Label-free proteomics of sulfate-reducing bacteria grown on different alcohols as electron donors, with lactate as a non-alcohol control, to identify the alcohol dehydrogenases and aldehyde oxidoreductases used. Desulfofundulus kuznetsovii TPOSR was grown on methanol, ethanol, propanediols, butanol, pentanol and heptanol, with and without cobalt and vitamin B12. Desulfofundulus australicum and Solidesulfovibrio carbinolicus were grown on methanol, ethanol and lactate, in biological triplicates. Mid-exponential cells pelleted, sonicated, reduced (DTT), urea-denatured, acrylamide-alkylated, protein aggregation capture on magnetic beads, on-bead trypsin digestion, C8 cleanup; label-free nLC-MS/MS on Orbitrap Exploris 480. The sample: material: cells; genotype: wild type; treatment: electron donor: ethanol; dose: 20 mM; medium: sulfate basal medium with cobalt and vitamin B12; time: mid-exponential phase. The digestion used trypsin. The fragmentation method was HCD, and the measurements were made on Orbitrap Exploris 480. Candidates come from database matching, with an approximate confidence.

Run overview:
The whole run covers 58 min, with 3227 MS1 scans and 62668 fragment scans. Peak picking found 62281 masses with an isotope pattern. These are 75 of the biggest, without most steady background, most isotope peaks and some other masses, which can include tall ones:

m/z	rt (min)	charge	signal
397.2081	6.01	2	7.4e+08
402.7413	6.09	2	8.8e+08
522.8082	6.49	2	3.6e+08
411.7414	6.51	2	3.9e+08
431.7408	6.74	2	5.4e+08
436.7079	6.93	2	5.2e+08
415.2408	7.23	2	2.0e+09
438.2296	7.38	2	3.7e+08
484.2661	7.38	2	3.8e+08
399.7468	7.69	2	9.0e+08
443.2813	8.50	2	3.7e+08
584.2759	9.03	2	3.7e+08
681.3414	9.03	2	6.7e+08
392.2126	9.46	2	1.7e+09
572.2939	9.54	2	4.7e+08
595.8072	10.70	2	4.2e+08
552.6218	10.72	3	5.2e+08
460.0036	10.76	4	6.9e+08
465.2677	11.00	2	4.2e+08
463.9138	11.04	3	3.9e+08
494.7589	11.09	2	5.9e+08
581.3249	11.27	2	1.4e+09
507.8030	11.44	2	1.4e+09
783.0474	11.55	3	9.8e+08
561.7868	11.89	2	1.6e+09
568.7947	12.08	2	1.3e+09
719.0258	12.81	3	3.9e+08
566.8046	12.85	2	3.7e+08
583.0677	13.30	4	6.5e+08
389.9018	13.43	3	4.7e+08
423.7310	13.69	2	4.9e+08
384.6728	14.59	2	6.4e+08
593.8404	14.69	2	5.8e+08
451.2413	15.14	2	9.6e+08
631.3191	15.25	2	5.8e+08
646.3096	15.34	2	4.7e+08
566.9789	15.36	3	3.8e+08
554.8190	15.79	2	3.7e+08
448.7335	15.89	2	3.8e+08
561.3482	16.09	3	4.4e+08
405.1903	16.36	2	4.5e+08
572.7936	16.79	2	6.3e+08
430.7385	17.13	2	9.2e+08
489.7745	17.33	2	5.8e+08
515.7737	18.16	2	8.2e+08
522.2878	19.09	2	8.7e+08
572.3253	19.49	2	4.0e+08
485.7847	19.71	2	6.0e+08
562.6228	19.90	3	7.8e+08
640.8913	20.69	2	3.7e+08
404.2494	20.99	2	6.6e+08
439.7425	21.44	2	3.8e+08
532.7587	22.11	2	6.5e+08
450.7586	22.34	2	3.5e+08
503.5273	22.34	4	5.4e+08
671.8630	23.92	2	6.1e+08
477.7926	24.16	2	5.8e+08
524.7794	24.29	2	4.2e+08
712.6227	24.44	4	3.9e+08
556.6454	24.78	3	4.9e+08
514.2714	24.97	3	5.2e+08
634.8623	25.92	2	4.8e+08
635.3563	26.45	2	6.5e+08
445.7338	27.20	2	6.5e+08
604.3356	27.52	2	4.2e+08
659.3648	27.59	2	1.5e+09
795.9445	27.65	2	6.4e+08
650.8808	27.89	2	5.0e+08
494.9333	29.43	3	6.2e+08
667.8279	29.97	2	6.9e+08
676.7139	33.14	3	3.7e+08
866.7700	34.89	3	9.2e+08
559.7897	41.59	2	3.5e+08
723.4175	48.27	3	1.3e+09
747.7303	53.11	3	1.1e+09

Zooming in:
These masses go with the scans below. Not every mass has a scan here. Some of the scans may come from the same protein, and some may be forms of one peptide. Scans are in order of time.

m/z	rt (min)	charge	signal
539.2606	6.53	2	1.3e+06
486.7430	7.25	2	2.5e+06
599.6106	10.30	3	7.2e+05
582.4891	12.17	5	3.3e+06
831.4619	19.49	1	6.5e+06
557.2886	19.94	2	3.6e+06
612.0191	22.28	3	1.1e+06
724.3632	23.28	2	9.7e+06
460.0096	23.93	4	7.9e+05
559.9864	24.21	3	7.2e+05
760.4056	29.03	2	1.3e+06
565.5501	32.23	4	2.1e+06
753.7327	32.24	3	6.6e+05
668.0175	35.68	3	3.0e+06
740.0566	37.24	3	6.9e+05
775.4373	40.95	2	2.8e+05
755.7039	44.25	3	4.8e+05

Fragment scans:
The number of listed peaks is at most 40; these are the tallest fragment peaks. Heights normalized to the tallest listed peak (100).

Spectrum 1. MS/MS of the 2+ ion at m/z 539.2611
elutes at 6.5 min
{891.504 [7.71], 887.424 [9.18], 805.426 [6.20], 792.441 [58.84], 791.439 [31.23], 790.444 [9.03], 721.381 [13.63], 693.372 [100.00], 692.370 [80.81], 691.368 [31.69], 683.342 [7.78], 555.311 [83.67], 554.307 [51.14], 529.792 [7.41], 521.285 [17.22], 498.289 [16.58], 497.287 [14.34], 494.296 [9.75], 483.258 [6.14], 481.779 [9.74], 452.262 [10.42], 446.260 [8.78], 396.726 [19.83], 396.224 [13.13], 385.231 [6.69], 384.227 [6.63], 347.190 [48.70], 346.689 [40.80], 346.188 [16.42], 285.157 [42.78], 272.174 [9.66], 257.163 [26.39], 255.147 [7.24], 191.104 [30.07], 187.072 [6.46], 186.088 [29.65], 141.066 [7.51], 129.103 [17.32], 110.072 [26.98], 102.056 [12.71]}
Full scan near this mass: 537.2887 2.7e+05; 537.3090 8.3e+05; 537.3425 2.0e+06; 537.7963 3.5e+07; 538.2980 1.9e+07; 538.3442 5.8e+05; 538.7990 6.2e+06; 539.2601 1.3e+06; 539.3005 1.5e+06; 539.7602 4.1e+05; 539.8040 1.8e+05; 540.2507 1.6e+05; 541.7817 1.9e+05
Assignment: EGKSVAEGETA
P(correct): 0.60
Ion assignments:
{891.504 [7.71] "none", 887.424 [9.18] "b9+", 805.426 [6.20] "none", 792.441 [58.84] "none", 791.439 [31.23] "none", 790.444 [9.03] "none", 721.381 [13.63] "none", 693.372 [100.00] "none", 692.370 [80.81] "none", 691.368 [31.69] "none", 683.342 [7.78] "b7-H2O+", 555.311 [83.67] "none", 554.307 [51.14] "none", 529.792 [7.41] "none", 521.285 [17.22] "none", 498.289 [16.58] "none", 497.287 [14.34] "none", 494.296 [9.75] "none", 483.258 [6.14] "b5-H2O+", 481.779 [9.74] "none", 452.262 [10.42] "none", 446.260 [8.78] "none", 396.726 [19.83] "none", 396.224 [13.13] "none", 385.231 [6.69] "none", 384.227 [6.63] "none", 347.190 [48.70] "none", 346.689 [40.80] "none", 346.188 [16.42] "none", 285.157 [42.78] "none", 272.174 [9.66] "none", 257.163 [26.39] "none", 255.147 [7.24] "none", 191.104 [30.07] "y2+", 187.072 [6.46] "b2+", 186.088 [29.65] "none", 141.066 [7.51] "none", 129.103 [17.32] "none", 110.072 [26.98] "none", 102.056 [12.71] "a1+"}
Another precursor seems to contribute: GGAVVHGPQPR, charge 2, m/z 537.80; its peaks: 186.088 [b3+] | 272.174 [y2+] | 285.157 [b4+] | 384.227 [b5+] | 497.287 [y4+] | 521.285 [b6+] | 554.307 [y5+] | 691.368 [y6+]

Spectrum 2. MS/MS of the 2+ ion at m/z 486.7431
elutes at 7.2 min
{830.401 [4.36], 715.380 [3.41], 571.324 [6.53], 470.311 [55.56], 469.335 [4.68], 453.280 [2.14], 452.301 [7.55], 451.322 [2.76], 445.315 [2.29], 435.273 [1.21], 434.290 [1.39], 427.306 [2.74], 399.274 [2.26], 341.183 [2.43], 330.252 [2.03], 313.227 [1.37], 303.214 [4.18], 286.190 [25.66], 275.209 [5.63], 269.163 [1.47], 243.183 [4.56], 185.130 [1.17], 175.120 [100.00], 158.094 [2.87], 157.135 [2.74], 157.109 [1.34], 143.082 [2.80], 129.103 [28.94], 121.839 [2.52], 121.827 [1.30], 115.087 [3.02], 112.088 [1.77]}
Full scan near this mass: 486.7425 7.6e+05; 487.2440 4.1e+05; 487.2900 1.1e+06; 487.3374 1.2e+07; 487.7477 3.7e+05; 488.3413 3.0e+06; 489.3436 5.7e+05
Assignment: AADGSPVAER
P(correct): 0.90
Ion assignments:
{830.401 [4.36] "y8+", 715.380 [3.41] "y7+", 571.324 [6.53] "y5+", 470.311 [55.56] "none", 469.335 [4.68] "none", 453.280 [2.14] "none", 452.301 [7.55] "none", 451.322 [2.76] "none", 445.315 [2.29] "none", 435.273 [1.21] "none", 434.290 [1.39] "none", 427.306 [2.74] "none", 399.274 [2.26] "none", 341.183 [2.43] "internal GSPV", 330.252 [2.03] "none", 313.227 [1.37] "none", 303.214 [4.18] "none", 286.190 [25.66] "none", 275.209 [5.63] "none", 269.163 [1.47] "none", 243.183 [4.56] "none", 185.130 [1.17] "none", 175.120 [100.00] "y1+", 158.094 [2.87] "y1-NH3+", 157.135 [2.74] "none", 157.109 [1.34] "y1-H2O+", 143.082 [2.80] "b2+", 129.103 [28.94] "none", 121.839 [2.52] "none", 121.827 [1.30] "none", 115.087 [3.02] "a2+", 112.088 [1.77] "imm R-NH3"}

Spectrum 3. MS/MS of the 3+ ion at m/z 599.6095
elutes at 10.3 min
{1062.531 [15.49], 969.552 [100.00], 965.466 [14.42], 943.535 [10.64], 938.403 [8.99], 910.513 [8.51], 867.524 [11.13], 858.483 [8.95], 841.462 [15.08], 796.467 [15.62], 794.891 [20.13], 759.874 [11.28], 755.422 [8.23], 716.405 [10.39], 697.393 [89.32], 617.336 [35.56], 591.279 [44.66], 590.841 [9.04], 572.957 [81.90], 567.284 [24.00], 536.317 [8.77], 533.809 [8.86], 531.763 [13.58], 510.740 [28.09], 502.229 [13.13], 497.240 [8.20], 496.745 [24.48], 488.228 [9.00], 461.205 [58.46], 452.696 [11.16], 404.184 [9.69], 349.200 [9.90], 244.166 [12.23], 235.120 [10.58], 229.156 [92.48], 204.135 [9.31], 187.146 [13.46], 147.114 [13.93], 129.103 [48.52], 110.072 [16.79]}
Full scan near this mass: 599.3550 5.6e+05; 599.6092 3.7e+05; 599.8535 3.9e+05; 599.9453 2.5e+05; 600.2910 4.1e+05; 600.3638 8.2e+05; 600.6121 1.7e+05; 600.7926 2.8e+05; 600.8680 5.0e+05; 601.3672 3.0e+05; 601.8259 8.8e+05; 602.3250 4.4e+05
Assignment: none found

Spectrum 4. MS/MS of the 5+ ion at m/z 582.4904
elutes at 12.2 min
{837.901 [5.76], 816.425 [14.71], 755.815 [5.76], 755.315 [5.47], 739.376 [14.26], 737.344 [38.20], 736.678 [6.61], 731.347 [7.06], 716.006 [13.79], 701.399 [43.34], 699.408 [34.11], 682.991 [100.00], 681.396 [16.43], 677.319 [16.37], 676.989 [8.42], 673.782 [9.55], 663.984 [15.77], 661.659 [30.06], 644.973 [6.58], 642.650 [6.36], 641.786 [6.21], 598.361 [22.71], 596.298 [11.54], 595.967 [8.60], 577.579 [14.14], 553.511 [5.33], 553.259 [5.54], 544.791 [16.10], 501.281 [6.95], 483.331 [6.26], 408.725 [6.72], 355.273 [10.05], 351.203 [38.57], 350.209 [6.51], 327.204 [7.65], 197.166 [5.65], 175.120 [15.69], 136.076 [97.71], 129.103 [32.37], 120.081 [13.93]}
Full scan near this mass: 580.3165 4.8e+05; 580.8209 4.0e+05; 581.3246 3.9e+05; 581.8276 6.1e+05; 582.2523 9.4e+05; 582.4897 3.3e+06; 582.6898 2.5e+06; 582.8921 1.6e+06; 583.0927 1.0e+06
Assignment: unknown

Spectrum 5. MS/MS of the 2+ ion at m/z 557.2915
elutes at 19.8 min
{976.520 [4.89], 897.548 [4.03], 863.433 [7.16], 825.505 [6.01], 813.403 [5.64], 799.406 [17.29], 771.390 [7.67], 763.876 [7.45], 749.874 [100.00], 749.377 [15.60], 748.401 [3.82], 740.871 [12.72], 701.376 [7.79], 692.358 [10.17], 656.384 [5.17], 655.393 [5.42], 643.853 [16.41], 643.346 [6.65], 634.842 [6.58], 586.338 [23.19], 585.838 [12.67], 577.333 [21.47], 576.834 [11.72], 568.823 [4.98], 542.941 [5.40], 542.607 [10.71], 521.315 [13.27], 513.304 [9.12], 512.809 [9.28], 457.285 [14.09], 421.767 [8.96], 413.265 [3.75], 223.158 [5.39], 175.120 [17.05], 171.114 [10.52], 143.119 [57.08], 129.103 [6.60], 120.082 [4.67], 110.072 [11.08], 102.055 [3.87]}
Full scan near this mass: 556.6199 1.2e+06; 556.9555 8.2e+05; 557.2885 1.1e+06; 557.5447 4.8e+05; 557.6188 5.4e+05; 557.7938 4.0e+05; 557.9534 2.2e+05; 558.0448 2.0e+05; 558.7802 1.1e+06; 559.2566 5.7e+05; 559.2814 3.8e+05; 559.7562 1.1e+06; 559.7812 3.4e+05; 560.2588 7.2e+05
Assignment: HLDLPEYAR
P(correct): 0.90
Ion assignments:
{976.520 [4.89] "y8+", 897.548 [4.03] "none", 863.433 [7.16] "y7+", 825.505 [6.01] "none", 813.403 [5.64] "none", 799.406 [17.29] "none", 771.390 [7.67] "none", 763.876 [7.45] "none", 749.874 [100.00] "none", 749.377 [15.60] "none", 748.401 [3.82] "y6+", 740.871 [12.72] "none", 701.376 [7.79] "none", 692.358 [10.17] "none", 656.384 [5.17] "none", 655.393 [5.42] "none", 643.853 [16.41] "none", 643.346 [6.65] "none", 634.842 [6.58] "none", 586.338 [23.19] "none", 585.838 [12.67] "none", 577.333 [21.47] "none", 576.834 [11.72] "none", 568.823 [4.98] "none", 542.941 [5.40] "none", 542.607 [10.71] "none", 521.315 [13.27] "none", 513.304 [9.12] "none", 512.809 [9.28] "none", 457.285 [14.09] "none", 421.767 [8.96] "none", 413.265 [3.75] "none", 223.158 [5.39] "a2+", 175.120 [17.05] "y1+", 171.114 [10.52] "none", 143.119 [57.08] "none", 129.103 [6.60] "none", 120.082 [4.67] "none", 110.072 [11.08] "imm H", 102.055 [3.87] "imm E"}

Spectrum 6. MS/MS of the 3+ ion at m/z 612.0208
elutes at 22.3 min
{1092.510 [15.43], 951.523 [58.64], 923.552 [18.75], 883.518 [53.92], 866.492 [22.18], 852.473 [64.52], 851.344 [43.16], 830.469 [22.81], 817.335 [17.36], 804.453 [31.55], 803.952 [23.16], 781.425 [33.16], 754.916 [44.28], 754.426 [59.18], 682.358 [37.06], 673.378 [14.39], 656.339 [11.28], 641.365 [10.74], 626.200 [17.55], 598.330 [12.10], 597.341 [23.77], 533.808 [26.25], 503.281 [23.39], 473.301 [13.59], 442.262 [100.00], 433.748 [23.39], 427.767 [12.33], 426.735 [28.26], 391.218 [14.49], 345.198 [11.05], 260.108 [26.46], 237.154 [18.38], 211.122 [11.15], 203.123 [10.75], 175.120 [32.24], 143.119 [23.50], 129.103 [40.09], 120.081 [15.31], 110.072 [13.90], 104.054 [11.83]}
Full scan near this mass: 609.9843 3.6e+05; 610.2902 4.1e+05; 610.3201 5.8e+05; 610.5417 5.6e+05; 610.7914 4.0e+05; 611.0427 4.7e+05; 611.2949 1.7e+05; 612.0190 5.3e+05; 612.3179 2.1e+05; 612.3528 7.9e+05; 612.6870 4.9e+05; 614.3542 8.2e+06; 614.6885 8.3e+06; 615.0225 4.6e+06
Assignment: ARVPEEVAVPLAEAARR
P(correct): 0.99
Ion assignments:
{1092.510 [15.43] "none", 951.523 [58.64] "b9+", 923.552 [18.75] "none", 883.518 [53.92] "y8+", 866.492 [22.18] "y8-NH3+", 852.473 [64.52] "b8+", 851.344 [43.16] "none", 830.469 [22.81] "b16++", 817.335 [17.36] "none", 804.453 [31.55] "y15++ isotope", 803.952 [23.16] "y15++", 781.425 [33.16] "b7+", 754.916 [44.28] "none", 754.426 [59.18] "y14++", 682.358 [37.06] "b6+", 673.378 [14.39] "y6+", 656.339 [11.28] "y6-NH3+", 641.365 [10.74] "y12++", 626.200 [17.55] "none", 598.330 [12.10] "none", 597.341 [23.77] "none", 533.808 [26.25] "none", 503.281 [23.39] "y14+++", 473.301 [13.59] "y4+", 442.262 [100.00] "y8++", 433.748 [23.39] "y8-NH3++", 427.767 [12.33] "none", 426.735 [28.26] "b8++", 391.218 [14.49] "b7++", 345.198 [11.05] "none", 260.108 [26.46] "none", 237.154 [18.38] "y4++", 211.122 [11.15] "b2-NH3+", 203.123 [10.75] "none", 175.120 [32.24] "y1+", 143.119 [23.50] "none", 129.103 [40.09] "none", 120.081 [15.31] "none", 110.072 [13.90] "none", 104.054 [11.83] "none"}

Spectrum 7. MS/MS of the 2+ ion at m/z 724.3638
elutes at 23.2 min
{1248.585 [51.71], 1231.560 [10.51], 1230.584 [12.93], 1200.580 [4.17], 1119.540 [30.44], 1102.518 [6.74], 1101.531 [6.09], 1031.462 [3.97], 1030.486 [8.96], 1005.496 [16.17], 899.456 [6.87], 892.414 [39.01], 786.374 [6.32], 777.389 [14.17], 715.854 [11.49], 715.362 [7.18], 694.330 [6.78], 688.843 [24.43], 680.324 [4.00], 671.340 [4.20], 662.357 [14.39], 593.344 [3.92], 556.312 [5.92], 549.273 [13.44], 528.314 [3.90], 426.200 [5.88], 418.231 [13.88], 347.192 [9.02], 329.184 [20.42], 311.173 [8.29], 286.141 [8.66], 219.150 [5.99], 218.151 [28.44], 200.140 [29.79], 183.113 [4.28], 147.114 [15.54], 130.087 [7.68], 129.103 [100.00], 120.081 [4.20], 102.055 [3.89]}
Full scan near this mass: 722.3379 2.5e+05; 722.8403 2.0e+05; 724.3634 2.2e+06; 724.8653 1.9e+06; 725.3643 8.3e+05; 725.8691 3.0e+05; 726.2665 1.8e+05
Assignment: AKENLDDLMAEAK
P(correct): 0.99
Ion assignments:
{1248.585 [51.71] "y11+", 1231.560 [10.51] "y11-NH3+", 1230.584 [12.93] "b11+", 1200.580 [4.17] "none", 1119.540 [30.44] "y10+", 1102.518 [6.74] "y10-NH3+", 1101.531 [6.09] "b10+", 1031.462 [3.97] "none", 1030.486 [8.96] "b9+", 1005.496 [16.17] "y9+", 899.456 [6.87] "b8+", 892.414 [39.01] "y8+", 786.374 [6.32] "b7+", 777.389 [14.17] "y7+", 715.854 [11.49] "p-NH3++", 715.362 [7.18] "p-H2O++", 694.330 [6.78] "none", 688.843 [24.43] "y12++", 680.324 [4.00] "y12-NH3++", 671.340 [4.20] "b6+", 662.357 [14.39] "y6+", 593.344 [3.92] "none", 556.312 [5.92] "b5+", 549.273 [13.44] "y5+", 528.314 [3.90] "a5+", 426.200 [5.88] "b4-NH3+", 418.231 [13.88] "y4+", 347.192 [9.02] "y3+", 329.184 [20.42] "b3+", 311.173 [8.29] "b3-H2O+", 286.141 [8.66] "none", 219.150 [5.99] "none", 218.151 [28.44] "y2+", 200.140 [29.79] "b2+", 183.113 [4.28] "b2-NH3+", 147.114 [15.54] "y1+", 130.087 [7.68] "y1-NH3+", 129.103 [100.00] "y1-H2O+", 120.081 [4.20] "none", 102.055 [3.89] "imm E"}

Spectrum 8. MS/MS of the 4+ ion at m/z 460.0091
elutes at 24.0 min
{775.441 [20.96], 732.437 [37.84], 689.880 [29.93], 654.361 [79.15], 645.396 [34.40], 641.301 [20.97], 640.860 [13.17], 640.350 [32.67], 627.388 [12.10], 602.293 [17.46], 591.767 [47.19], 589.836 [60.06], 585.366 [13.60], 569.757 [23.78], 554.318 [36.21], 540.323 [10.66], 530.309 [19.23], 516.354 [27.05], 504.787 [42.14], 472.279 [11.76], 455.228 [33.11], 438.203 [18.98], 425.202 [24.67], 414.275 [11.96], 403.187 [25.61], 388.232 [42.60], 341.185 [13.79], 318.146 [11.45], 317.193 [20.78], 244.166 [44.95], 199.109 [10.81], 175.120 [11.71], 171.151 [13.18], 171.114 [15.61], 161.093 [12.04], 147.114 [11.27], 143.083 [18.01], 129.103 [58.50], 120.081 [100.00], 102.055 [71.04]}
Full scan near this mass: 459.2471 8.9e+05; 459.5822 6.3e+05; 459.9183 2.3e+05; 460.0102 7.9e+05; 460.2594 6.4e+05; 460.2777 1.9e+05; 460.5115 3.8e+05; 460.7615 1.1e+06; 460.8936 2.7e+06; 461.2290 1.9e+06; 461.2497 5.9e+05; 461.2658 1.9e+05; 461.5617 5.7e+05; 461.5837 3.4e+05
Assignment: RVDLARPAEVAEAAAAAR
P(correct): 0.90
Ion assignments:
{775.441 [20.96] "none", 732.437 [37.84] "none", 689.880 [29.93] "b13++", 654.361 [79.15] "b12++", 645.396 [34.40] "none", 641.301 [20.97] "none", 640.860 [13.17] "none", 640.350 [32.67] "none", 627.388 [12.10] "none", 602.293 [17.46] "none", 591.767 [47.19] "none", 589.836 [60.06] "b11++", 585.366 [13.60] "none", 569.757 [23.78] "none", 554.318 [36.21] "b10++", 540.323 [10.66] "none", 530.309 [19.23] "y6+", 516.354 [27.05] "none", 504.787 [42.14] "b9++", 472.279 [11.76] "none", 455.228 [33.11] "none", 438.203 [18.98] "none", 425.202 [24.67] "none", 414.275 [11.96] "none", 403.187 [25.61] "none", 388.232 [42.60] "y4+", 341.185 [13.79] "none", 318.146 [11.45] "none", 317.193 [20.78] "y3+", 244.166 [44.95] "none", 199.109 [10.81] "none", 175.120 [11.71] "y1+", 171.151 [13.18] "none", 171.114 [15.61] "none", 161.093 [12.04] "none", 147.114 [11.27] "none", 143.083 [18.01] "none", 129.103 [58.50] "none", 120.081 [100.00] "b2-NH3++", 102.055 [71.04] "imm E"}

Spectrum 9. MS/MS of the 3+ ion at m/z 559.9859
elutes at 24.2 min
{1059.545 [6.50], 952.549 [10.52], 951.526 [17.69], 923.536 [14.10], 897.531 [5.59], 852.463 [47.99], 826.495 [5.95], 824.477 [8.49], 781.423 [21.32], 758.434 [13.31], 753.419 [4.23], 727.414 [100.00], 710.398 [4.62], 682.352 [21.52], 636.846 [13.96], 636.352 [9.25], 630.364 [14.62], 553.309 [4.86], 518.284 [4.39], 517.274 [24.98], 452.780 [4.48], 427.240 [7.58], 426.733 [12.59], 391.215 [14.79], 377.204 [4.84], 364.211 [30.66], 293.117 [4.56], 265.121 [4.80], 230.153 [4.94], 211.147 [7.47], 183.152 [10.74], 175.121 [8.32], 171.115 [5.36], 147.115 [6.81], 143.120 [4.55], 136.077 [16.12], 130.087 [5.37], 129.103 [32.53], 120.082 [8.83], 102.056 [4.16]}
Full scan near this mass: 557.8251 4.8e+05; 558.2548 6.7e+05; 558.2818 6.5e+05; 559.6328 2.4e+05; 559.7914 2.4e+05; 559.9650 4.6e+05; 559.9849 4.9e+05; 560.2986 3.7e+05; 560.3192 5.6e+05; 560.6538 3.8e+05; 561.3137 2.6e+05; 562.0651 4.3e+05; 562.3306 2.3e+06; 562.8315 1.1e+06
Compared with scan 6, the neutral mass is about 156.10 Da lighter. Shared peaks include that scan's b6+, b7+, b7++, b8+, b8++, b9+ and y1+. Shifted by that mass, divided by the ion's charge: scan 6's y6+ to 517.274 (y5+ here), y8+ to 727.414 (y7+ here), y8++ to 364.211 (y7++ here).
Assignment: ARVPEEVAVPLAEAAR
P(correct): 0.99
Ion assignments:
{1059.545 [6.50] "none", 952.549 [10.52] "none", 951.526 [17.69] "b9+", 923.536 [14.10] "a9+", 897.531 [5.59] "y9+", 852.463 [47.99] "b8+", 826.495 [5.95] "none", 824.477 [8.49] "none", 781.423 [21.32] "b7+", 758.434 [13.31] "none", 753.419 [4.23] "none", 727.414 [100.00] "y7+", 710.398 [4.62] "none", 682.352 [21.52] "b6+", 636.846 [13.96] "none", 636.352 [9.25] "none", 630.364 [14.62] "y6+", 553.309 [4.86] "b5+", 518.284 [4.39] "none", 517.274 [24.98] "y5+", 452.780 [4.48] "none", 427.240 [7.58] "none", 426.733 [12.59] "b8++", 391.215 [14.79] "b7++", 377.204 [4.84] "none", 364.211 [30.66] "y7++", 293.117 [4.56] "none", 265.121 [4.80] "none", 230.153 [4.94] "none", 211.147 [7.47] "internal PL", 183.152 [10.74] "internal PL-CO", 175.121 [8.32] "y1+", 171.115 [5.36] "internal VA", 147.115 [6.81] "none", 143.120 [4.55] "internal VA-CO", 136.077 [16.12] "none", 130.087 [5.37] "none", 129.103 [32.53] "none", 120.082 [8.83] "none", 102.056 [4.16] "imm E"}

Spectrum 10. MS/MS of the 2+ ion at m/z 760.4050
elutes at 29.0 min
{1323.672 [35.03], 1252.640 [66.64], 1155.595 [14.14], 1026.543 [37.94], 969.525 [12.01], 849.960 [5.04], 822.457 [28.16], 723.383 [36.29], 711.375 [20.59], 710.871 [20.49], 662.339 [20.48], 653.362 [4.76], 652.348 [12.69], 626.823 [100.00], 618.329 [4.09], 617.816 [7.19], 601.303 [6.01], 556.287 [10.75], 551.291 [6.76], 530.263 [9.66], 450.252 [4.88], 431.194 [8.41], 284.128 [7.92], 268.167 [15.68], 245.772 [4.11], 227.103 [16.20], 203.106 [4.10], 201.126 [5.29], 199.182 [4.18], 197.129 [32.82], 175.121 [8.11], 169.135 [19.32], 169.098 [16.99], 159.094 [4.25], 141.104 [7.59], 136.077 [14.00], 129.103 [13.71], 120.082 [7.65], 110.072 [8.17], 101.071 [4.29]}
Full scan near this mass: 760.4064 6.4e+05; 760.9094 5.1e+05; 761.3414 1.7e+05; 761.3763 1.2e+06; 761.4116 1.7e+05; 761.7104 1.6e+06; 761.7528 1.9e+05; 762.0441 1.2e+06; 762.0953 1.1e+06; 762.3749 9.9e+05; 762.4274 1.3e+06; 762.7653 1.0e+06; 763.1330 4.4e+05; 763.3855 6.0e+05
Assignment: VPAPEGFVATTGAFR
P(correct): 0.99
Ion assignments:
{1323.672 [35.03] "y13+", 1252.640 [66.64] "y12+", 1155.595 [14.14] "y11+", 1026.543 [37.94] "y10+", 969.525 [12.01] "y9+", 849.960 [5.04] "none", 822.457 [28.16] "y8+", 723.383 [36.29] "y7+", 711.375 [20.59] "y14++ isotope", 710.871 [20.49] "y14++", 662.339 [20.48] "y13++", 653.362 [4.76] "none", 652.348 [12.69] "y6+", 626.823 [100.00] "y12++", 618.329 [4.09] "none", 617.816 [7.19] "y12-H2O++", 601.303 [6.01] "internal PEGFVA", 556.287 [10.75] "none", 551.291 [6.76] "b6+", 530.263 [9.66] "internal PEGFV", 450.252 [4.88] "y4+", 431.194 [8.41] "internal PEGF", 284.128 [7.92] "internal PEG", 268.167 [15.68] "b3+", 245.772 [4.11] "none", 227.103 [16.20] "internal PE", 203.106 [4.10] "internal TT", 201.126 [5.29] "none", 199.182 [4.18] "none", 197.129 [32.82] "b2+", 175.121 [8.11] "y1+", 169.135 [19.32] "a2+", 169.098 [16.99] "internal PA", 159.094 [4.25] "none", 141.104 [7.59] "internal PA-CO", 136.077 [14.00] "none", 129.103 [13.71] "none", 120.082 [7.65] "imm F", 110.072 [8.17] "none", 101.071 [4.29] "none"}

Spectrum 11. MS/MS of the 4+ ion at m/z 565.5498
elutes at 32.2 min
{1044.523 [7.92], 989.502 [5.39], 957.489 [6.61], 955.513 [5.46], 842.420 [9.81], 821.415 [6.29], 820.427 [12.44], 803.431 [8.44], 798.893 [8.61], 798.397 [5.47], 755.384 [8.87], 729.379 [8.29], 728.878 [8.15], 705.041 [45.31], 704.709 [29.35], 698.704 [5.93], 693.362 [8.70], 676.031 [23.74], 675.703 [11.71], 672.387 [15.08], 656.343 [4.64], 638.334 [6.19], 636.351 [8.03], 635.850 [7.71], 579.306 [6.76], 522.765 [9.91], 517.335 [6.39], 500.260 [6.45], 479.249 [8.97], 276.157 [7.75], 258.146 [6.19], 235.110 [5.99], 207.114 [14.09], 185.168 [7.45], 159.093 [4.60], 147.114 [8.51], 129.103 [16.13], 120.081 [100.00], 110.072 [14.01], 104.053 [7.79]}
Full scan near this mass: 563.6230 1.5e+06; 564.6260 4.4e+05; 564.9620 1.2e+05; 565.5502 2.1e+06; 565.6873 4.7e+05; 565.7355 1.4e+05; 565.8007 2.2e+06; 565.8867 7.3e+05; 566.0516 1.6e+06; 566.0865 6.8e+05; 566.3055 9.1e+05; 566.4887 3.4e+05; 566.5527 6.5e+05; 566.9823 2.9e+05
Assignment: FSIRPAMADLLSHGMDLKEK
P(correct): 0.99
Ion assignments:
{1044.523 [7.92] "y9+", 989.502 [5.39] "b9+", 957.489 [6.61] "y8+", 955.513 [5.46] "none", 842.420 [9.81] "none", 821.415 [6.29] "y15-NH3++", 820.427 [12.44] "y7+", 803.431 [8.44] "b7+", 798.893 [8.61] "none", 798.397 [5.47] "none", 755.384 [8.87] "none", 729.379 [8.29] "y13++ isotope", 728.878 [8.15] "y13++", 705.041 [45.31] "y19+++ isotope", 704.709 [29.35] "y19+++", 698.704 [5.93] "none", 693.362 [8.70] "y12++", 676.031 [23.74] "y18+++ isotope", 675.703 [11.71] "y18+++", 672.387 [15.08] "b6+", 656.343 [4.64] "none", 638.334 [6.19] "none", 636.351 [8.03] "y11++ isotope", 635.850 [7.71] "y11++", 579.306 [6.76] "y10++", 522.765 [9.91] "y9++", 517.335 [6.39] "y4+", 500.260 [6.45] "none", 479.249 [8.97] "y8++", 276.157 [7.75] "y2+", 258.146 [6.19] "y2-H2O+", 235.110 [5.99] "b2+", 207.114 [14.09] "a2+", 185.168 [7.45] "none", 159.093 [4.60] "none", 147.114 [8.51] "y1+", 129.103 [16.13] "y1-H2O+", 120.081 [100.00] "imm F", 110.072 [14.01] "imm H", 104.053 [7.79] "imm M"}

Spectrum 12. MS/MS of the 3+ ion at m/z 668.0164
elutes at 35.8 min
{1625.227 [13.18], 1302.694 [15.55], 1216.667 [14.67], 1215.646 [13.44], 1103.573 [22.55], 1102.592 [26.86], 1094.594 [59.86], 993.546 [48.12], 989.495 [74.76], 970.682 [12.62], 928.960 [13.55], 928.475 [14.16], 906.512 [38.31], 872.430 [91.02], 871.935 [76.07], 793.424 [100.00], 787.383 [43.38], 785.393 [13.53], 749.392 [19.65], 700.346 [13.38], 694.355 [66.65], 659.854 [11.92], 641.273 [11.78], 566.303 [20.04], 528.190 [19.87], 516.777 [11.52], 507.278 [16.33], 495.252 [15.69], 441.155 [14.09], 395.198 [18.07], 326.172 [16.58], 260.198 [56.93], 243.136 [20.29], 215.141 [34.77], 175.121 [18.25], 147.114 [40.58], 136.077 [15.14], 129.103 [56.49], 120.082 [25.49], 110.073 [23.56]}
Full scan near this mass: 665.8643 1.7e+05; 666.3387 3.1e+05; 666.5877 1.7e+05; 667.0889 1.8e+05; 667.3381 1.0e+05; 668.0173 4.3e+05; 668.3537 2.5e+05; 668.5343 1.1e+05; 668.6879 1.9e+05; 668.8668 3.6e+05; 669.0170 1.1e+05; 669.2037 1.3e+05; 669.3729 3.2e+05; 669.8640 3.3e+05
Against scan 11, the neutral mass is about 257.14 Da lighter. Recurring here: that scan's b9+ and y1+. Shifted by that mass, divided by the ion's charge: that scan's y4+ to 260.198 (y2+ here), y8+ to 700.346 (y6+ here), y9+ to 787.383 (y7+ here), y11++ to 507.278 (y9++ here).
Assignment: FSIRPAMADLLSHGMDLK
P(correct): 0.90
Ion assignments:
{1625.227 [13.18] "none", 1302.694 [15.55] "b12+", 1216.667 [14.67] "none", 1215.646 [13.44] "b11+", 1103.573 [22.55] "none", 1102.592 [26.86] "b10+", 1094.594 [59.86] "none", 993.546 [48.12] "none", 989.495 [74.76] "b9+", 970.682 [12.62] "none", 928.960 [13.55] "none", 928.475 [14.16] "b17++", 906.512 [38.31] "none", 872.430 [91.02] "b16++ isotope", 871.935 [76.07] "b16++", 793.424 [100.00] "none", 787.383 [43.38] "y7+", 785.393 [13.53] "none", 749.392 [19.65] "none", 700.346 [13.38] "y6+", 694.355 [66.65] "none", 659.854 [11.92] "none", 641.273 [11.78] "none", 566.303 [20.04] "none", 528.190 [19.87] "none", 516.777 [11.52] "none", 507.278 [16.33] "y9++", 495.252 [15.69] "b9++", 441.155 [14.09] "internal HGMD", 395.198 [18.07] "none", 326.172 [16.58] "none", 260.198 [56.93] "y2+", 243.136 [20.29] "none", 215.141 [34.77] "none", 175.121 [18.25] "none", 147.114 [40.58] "y1+", 136.077 [15.14] "none", 129.103 [56.49] "y1-H2O+", 120.082 [25.49] "imm F", 110.073 [23.56] "imm H"}
Another precursor seems to contribute: ELTSLVQDYLR, charge 2, m/z 668.86; its peaks: 175.121 [y1+] | 243.136 [b2+] | 694.355 [y5+] | 793.424 [y6+] | 906.512 [y7+] | 993.546 [y8+] | 1094.594 [y9+]

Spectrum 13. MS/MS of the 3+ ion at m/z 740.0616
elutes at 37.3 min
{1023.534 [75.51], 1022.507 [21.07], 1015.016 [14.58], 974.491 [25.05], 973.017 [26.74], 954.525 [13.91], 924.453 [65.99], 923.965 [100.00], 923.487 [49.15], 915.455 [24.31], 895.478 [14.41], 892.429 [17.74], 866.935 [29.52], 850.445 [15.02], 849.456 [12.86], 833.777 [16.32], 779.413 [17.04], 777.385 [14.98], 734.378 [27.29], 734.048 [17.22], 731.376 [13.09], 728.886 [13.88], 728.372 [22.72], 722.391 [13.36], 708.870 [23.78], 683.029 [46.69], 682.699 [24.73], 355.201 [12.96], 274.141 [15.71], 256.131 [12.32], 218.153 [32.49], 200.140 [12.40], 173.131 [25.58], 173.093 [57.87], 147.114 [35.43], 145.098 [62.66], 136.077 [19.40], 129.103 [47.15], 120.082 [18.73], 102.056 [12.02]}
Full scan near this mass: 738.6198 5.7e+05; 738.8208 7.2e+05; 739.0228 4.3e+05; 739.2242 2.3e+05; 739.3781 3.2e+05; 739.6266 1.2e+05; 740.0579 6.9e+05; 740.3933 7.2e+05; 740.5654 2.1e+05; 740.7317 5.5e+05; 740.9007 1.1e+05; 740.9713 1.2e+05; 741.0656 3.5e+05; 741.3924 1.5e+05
Compared with scan 7, this peptide measures about 770.45 Da heavier. Recurring here: scan 7's y1+, y2+, y7+ and y8+.
Assignment: TATVLERAKENLDDLMAEAK
P(correct): 0.90
Ion assignments:
{1023.534 [75.51] "y18++", 1022.507 [21.07] "none", 1015.016 [14.58] "y18-NH3++", 974.491 [25.05] "none", 973.017 [26.74] "y17++", 954.525 [13.91] "none", 924.453 [65.99] "none", 923.965 [100.00] "none", 923.487 [49.15] "y16++", 915.455 [24.31] "none", 895.478 [14.41] "none", 892.429 [17.74] "y8+", 866.935 [29.52] "y15++", 850.445 [15.02] "none", 849.456 [12.86] "none", 833.777 [16.32] "none", 779.413 [17.04] "none", 777.385 [14.98] "y7+", 734.378 [27.29] "p-NH3+++", 734.048 [17.22] "p-H2O+++", 731.376 [13.09] "none", 728.886 [13.88] "none", 728.372 [22.72] "none", 722.391 [13.36] "none", 708.870 [23.78] "none", 683.029 [46.69] "y18+++ isotope", 682.699 [24.73] "y18+++", 355.201 [12.96] "b4-H2O+", 274.141 [15.71] "b3+", 256.131 [12.32] "b3-H2O+", 218.153 [32.49] "y2+", 200.140 [12.40] "y2-H2O+", 173.131 [25.58] "none", 173.093 [57.87] "b2+", 147.114 [35.43] "y1+", 145.098 [62.66] "a2+", 136.077 [19.40] "none", 129.103 [47.15] "y1-H2O+", 120.082 [18.73] "none", 102.056 [12.02] "imm E"}

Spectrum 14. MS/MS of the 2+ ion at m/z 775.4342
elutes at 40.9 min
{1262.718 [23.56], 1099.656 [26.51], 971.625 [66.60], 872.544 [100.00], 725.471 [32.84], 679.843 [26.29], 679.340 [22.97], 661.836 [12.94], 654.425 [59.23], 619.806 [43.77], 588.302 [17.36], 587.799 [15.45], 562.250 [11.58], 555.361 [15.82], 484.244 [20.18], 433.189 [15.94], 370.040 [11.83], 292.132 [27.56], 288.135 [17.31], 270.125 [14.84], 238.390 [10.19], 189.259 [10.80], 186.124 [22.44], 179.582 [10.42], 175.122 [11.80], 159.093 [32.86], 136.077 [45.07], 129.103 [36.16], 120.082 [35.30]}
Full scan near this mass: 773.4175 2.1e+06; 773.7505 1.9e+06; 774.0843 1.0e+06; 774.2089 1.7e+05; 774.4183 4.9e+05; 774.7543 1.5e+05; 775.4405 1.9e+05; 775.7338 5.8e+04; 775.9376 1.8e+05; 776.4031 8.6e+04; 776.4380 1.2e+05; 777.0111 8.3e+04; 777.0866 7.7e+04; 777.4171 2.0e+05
Assignment: WTYQVFAPGVLLR
P(correct): 0.99
Ion assignments:
{1262.718 [23.56] "y11+", 1099.656 [26.51] "y10+", 971.625 [66.60] "none", 872.544 [100.00] "y8+", 725.471 [32.84] "y7+", 679.843 [26.29] "none", 679.340 [22.97] "none", 661.836 [12.94] "none", 654.425 [59.23] "y6+", 619.806 [43.77] "none", 588.302 [17.36] "none", 587.799 [15.45] "none", 562.250 [11.58] "none", 555.361 [15.82] "none", 484.244 [20.18] "none", 433.189 [15.94] "b3-H2O+", 370.040 [11.83] "none", 292.132 [27.56] "internal YQ", 288.135 [17.31] "b2+", 270.125 [14.84] "b2-H2O+", 238.390 [10.19] "none", 189.259 [10.80] "none", 186.124 [22.44] "none", 179.582 [10.42] "none", 175.122 [11.80] "y1+", 159.093 [32.86] "imm W", 136.077 [45.07] "imm Y", 129.103 [36.16] "none", 120.082 [35.30] "imm F"}

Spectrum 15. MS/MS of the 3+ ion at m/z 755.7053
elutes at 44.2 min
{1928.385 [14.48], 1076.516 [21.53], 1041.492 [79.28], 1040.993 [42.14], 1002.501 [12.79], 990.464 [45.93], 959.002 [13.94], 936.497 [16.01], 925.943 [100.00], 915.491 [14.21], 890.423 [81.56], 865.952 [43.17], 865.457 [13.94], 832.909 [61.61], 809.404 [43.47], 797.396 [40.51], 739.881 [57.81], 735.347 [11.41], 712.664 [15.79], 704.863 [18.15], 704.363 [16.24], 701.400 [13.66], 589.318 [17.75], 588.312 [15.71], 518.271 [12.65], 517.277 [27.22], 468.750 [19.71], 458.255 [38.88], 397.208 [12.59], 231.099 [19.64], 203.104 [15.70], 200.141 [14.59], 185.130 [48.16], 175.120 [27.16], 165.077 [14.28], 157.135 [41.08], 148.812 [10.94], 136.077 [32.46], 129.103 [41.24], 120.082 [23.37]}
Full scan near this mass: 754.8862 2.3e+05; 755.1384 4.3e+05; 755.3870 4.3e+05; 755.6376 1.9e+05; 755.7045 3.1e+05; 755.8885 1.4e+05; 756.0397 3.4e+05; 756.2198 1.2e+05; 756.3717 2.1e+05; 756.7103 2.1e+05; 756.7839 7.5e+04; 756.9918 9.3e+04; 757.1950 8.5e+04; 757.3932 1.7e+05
Assignment: LATEADADAWVADFLERTDR
P(correct): 0.99
Ion assignments:
{1928.385 [14.48] "none", 1076.516 [21.53] "y19++", 1041.492 [79.28] "y18++ isotope", 1040.993 [42.14] "y18++", 1002.501 [12.79] "none", 990.464 [45.93] "y17++", 959.002 [13.94] "none", 936.497 [16.01] "y7+", 925.943 [100.00] "y16++", 915.491 [14.21] "none", 890.423 [81.56] "y15++", 865.952 [43.17] "none", 865.457 [13.94] "none", 832.909 [61.61] "y14++", 809.404 [43.47] "none", 797.396 [40.51] "y13++", 739.881 [57.81] "y12++", 735.347 [11.41] "none", 712.664 [15.79] "none", 704.863 [18.15] "y11++ isotope", 704.363 [16.24] "y11++", 701.400 [13.66] "none", 589.318 [17.75] "none", 588.312 [15.71] "none", 518.271 [12.65] "none", 517.277 [27.22] "none", 468.750 [19.71] "y7++", 458.255 [38.88] "none", 397.208 [12.59] "b4-H2O+", 231.099 [19.64] "internal TE", 203.104 [15.70] "internal TE-CO", 200.141 [14.59] "none", 185.130 [48.16] "b2+", 175.120 [27.16] "y1+", 165.077 [14.28] "none", 157.135 [41.08] "a2+", 148.812 [10.94] "none", 136.077 [32.46] "none", 129.103 [41.24] "none", 120.082 [23.37] "imm F"}

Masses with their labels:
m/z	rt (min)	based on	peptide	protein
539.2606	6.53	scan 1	EGKSVAEGETA (uncertain)	DUF1490 domain-containing protein (A0A4P6HLL9), if the peptide is right
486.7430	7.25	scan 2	AADGSPVAER	Phosphoenolpyruvate synthase (A0A4P6HMJ4)
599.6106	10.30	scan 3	unknown	-
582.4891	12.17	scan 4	unknown	-
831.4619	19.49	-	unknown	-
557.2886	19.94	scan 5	HLDLPEYAR	Phosphoenolpyruvate synthase (A0A4P6HMJ4)
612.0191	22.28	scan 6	ARVPEEVAVPLAEAARR	Phosphoenolpyruvate synthase (A0A4P6HMJ4)
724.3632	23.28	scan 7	AKENLDDLMAEAK	DUF1490 domain-containing protein (A0A4P6HLL9)
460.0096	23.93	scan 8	RVDLARPAEVAEAAAAAR	Phosphoenolpyruvate synthase (A0A4P6HMJ4)
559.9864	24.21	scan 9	ARVPEEVAVPLAEAAR	Phosphoenolpyruvate synthase (A0A4P6HMJ4)
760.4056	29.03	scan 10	VPAPEGFVATTGAFR	Phosphoenolpyruvate synthase (A0A4P6HMJ4)
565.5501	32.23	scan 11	FSIRPAMADLLSHGMDLKEK	DUF1490 domain-containing protein (A0A4P6HLL9)
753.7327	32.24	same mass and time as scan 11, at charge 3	FSIRPAMADLLSHGMDLKEK	DUF1490 domain-containing protein (A0A4P6HLL9)
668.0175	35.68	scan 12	FSIRPAMADLLSHGMDLK	DUF1490 domain-containing protein (A0A4P6HLL9)
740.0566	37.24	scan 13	TATVLERAKENLDDLMAEAK	DUF1490 domain-containing protein (A0A4P6HLL9)
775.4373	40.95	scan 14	WTYQVFAPGVLLR	Phosphoenolpyruvate synthase (A0A4P6HMJ4)
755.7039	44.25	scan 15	LATEADADAWVADFLERTDR	Phosphoenolpyruvate synthase (A0A4P6HMJ4)

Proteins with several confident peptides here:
- Scans 2, 5, 6, 8, 9, 10, 14 and 15: 8 peptides of Phosphoenolpyruvate synthase (C3Y92_03290, A0A4P6HMJ4, Solidesulfovibrio carbinolicus). These scans cover residues 10-22, 86-94, 145-159, 177-194, 200-216, 547-556 and 804-823 of its 823 residues.
- Scans 7, 11, 12 and 13: 4 peptides of DUF1490 domain-containing protein (C3Y92_13000, A0A4P6HLL9, Solidesulfovibrio carbinolicus). These scans cover residues 30-69 of its 86 residues. Scan 1 may belong here too.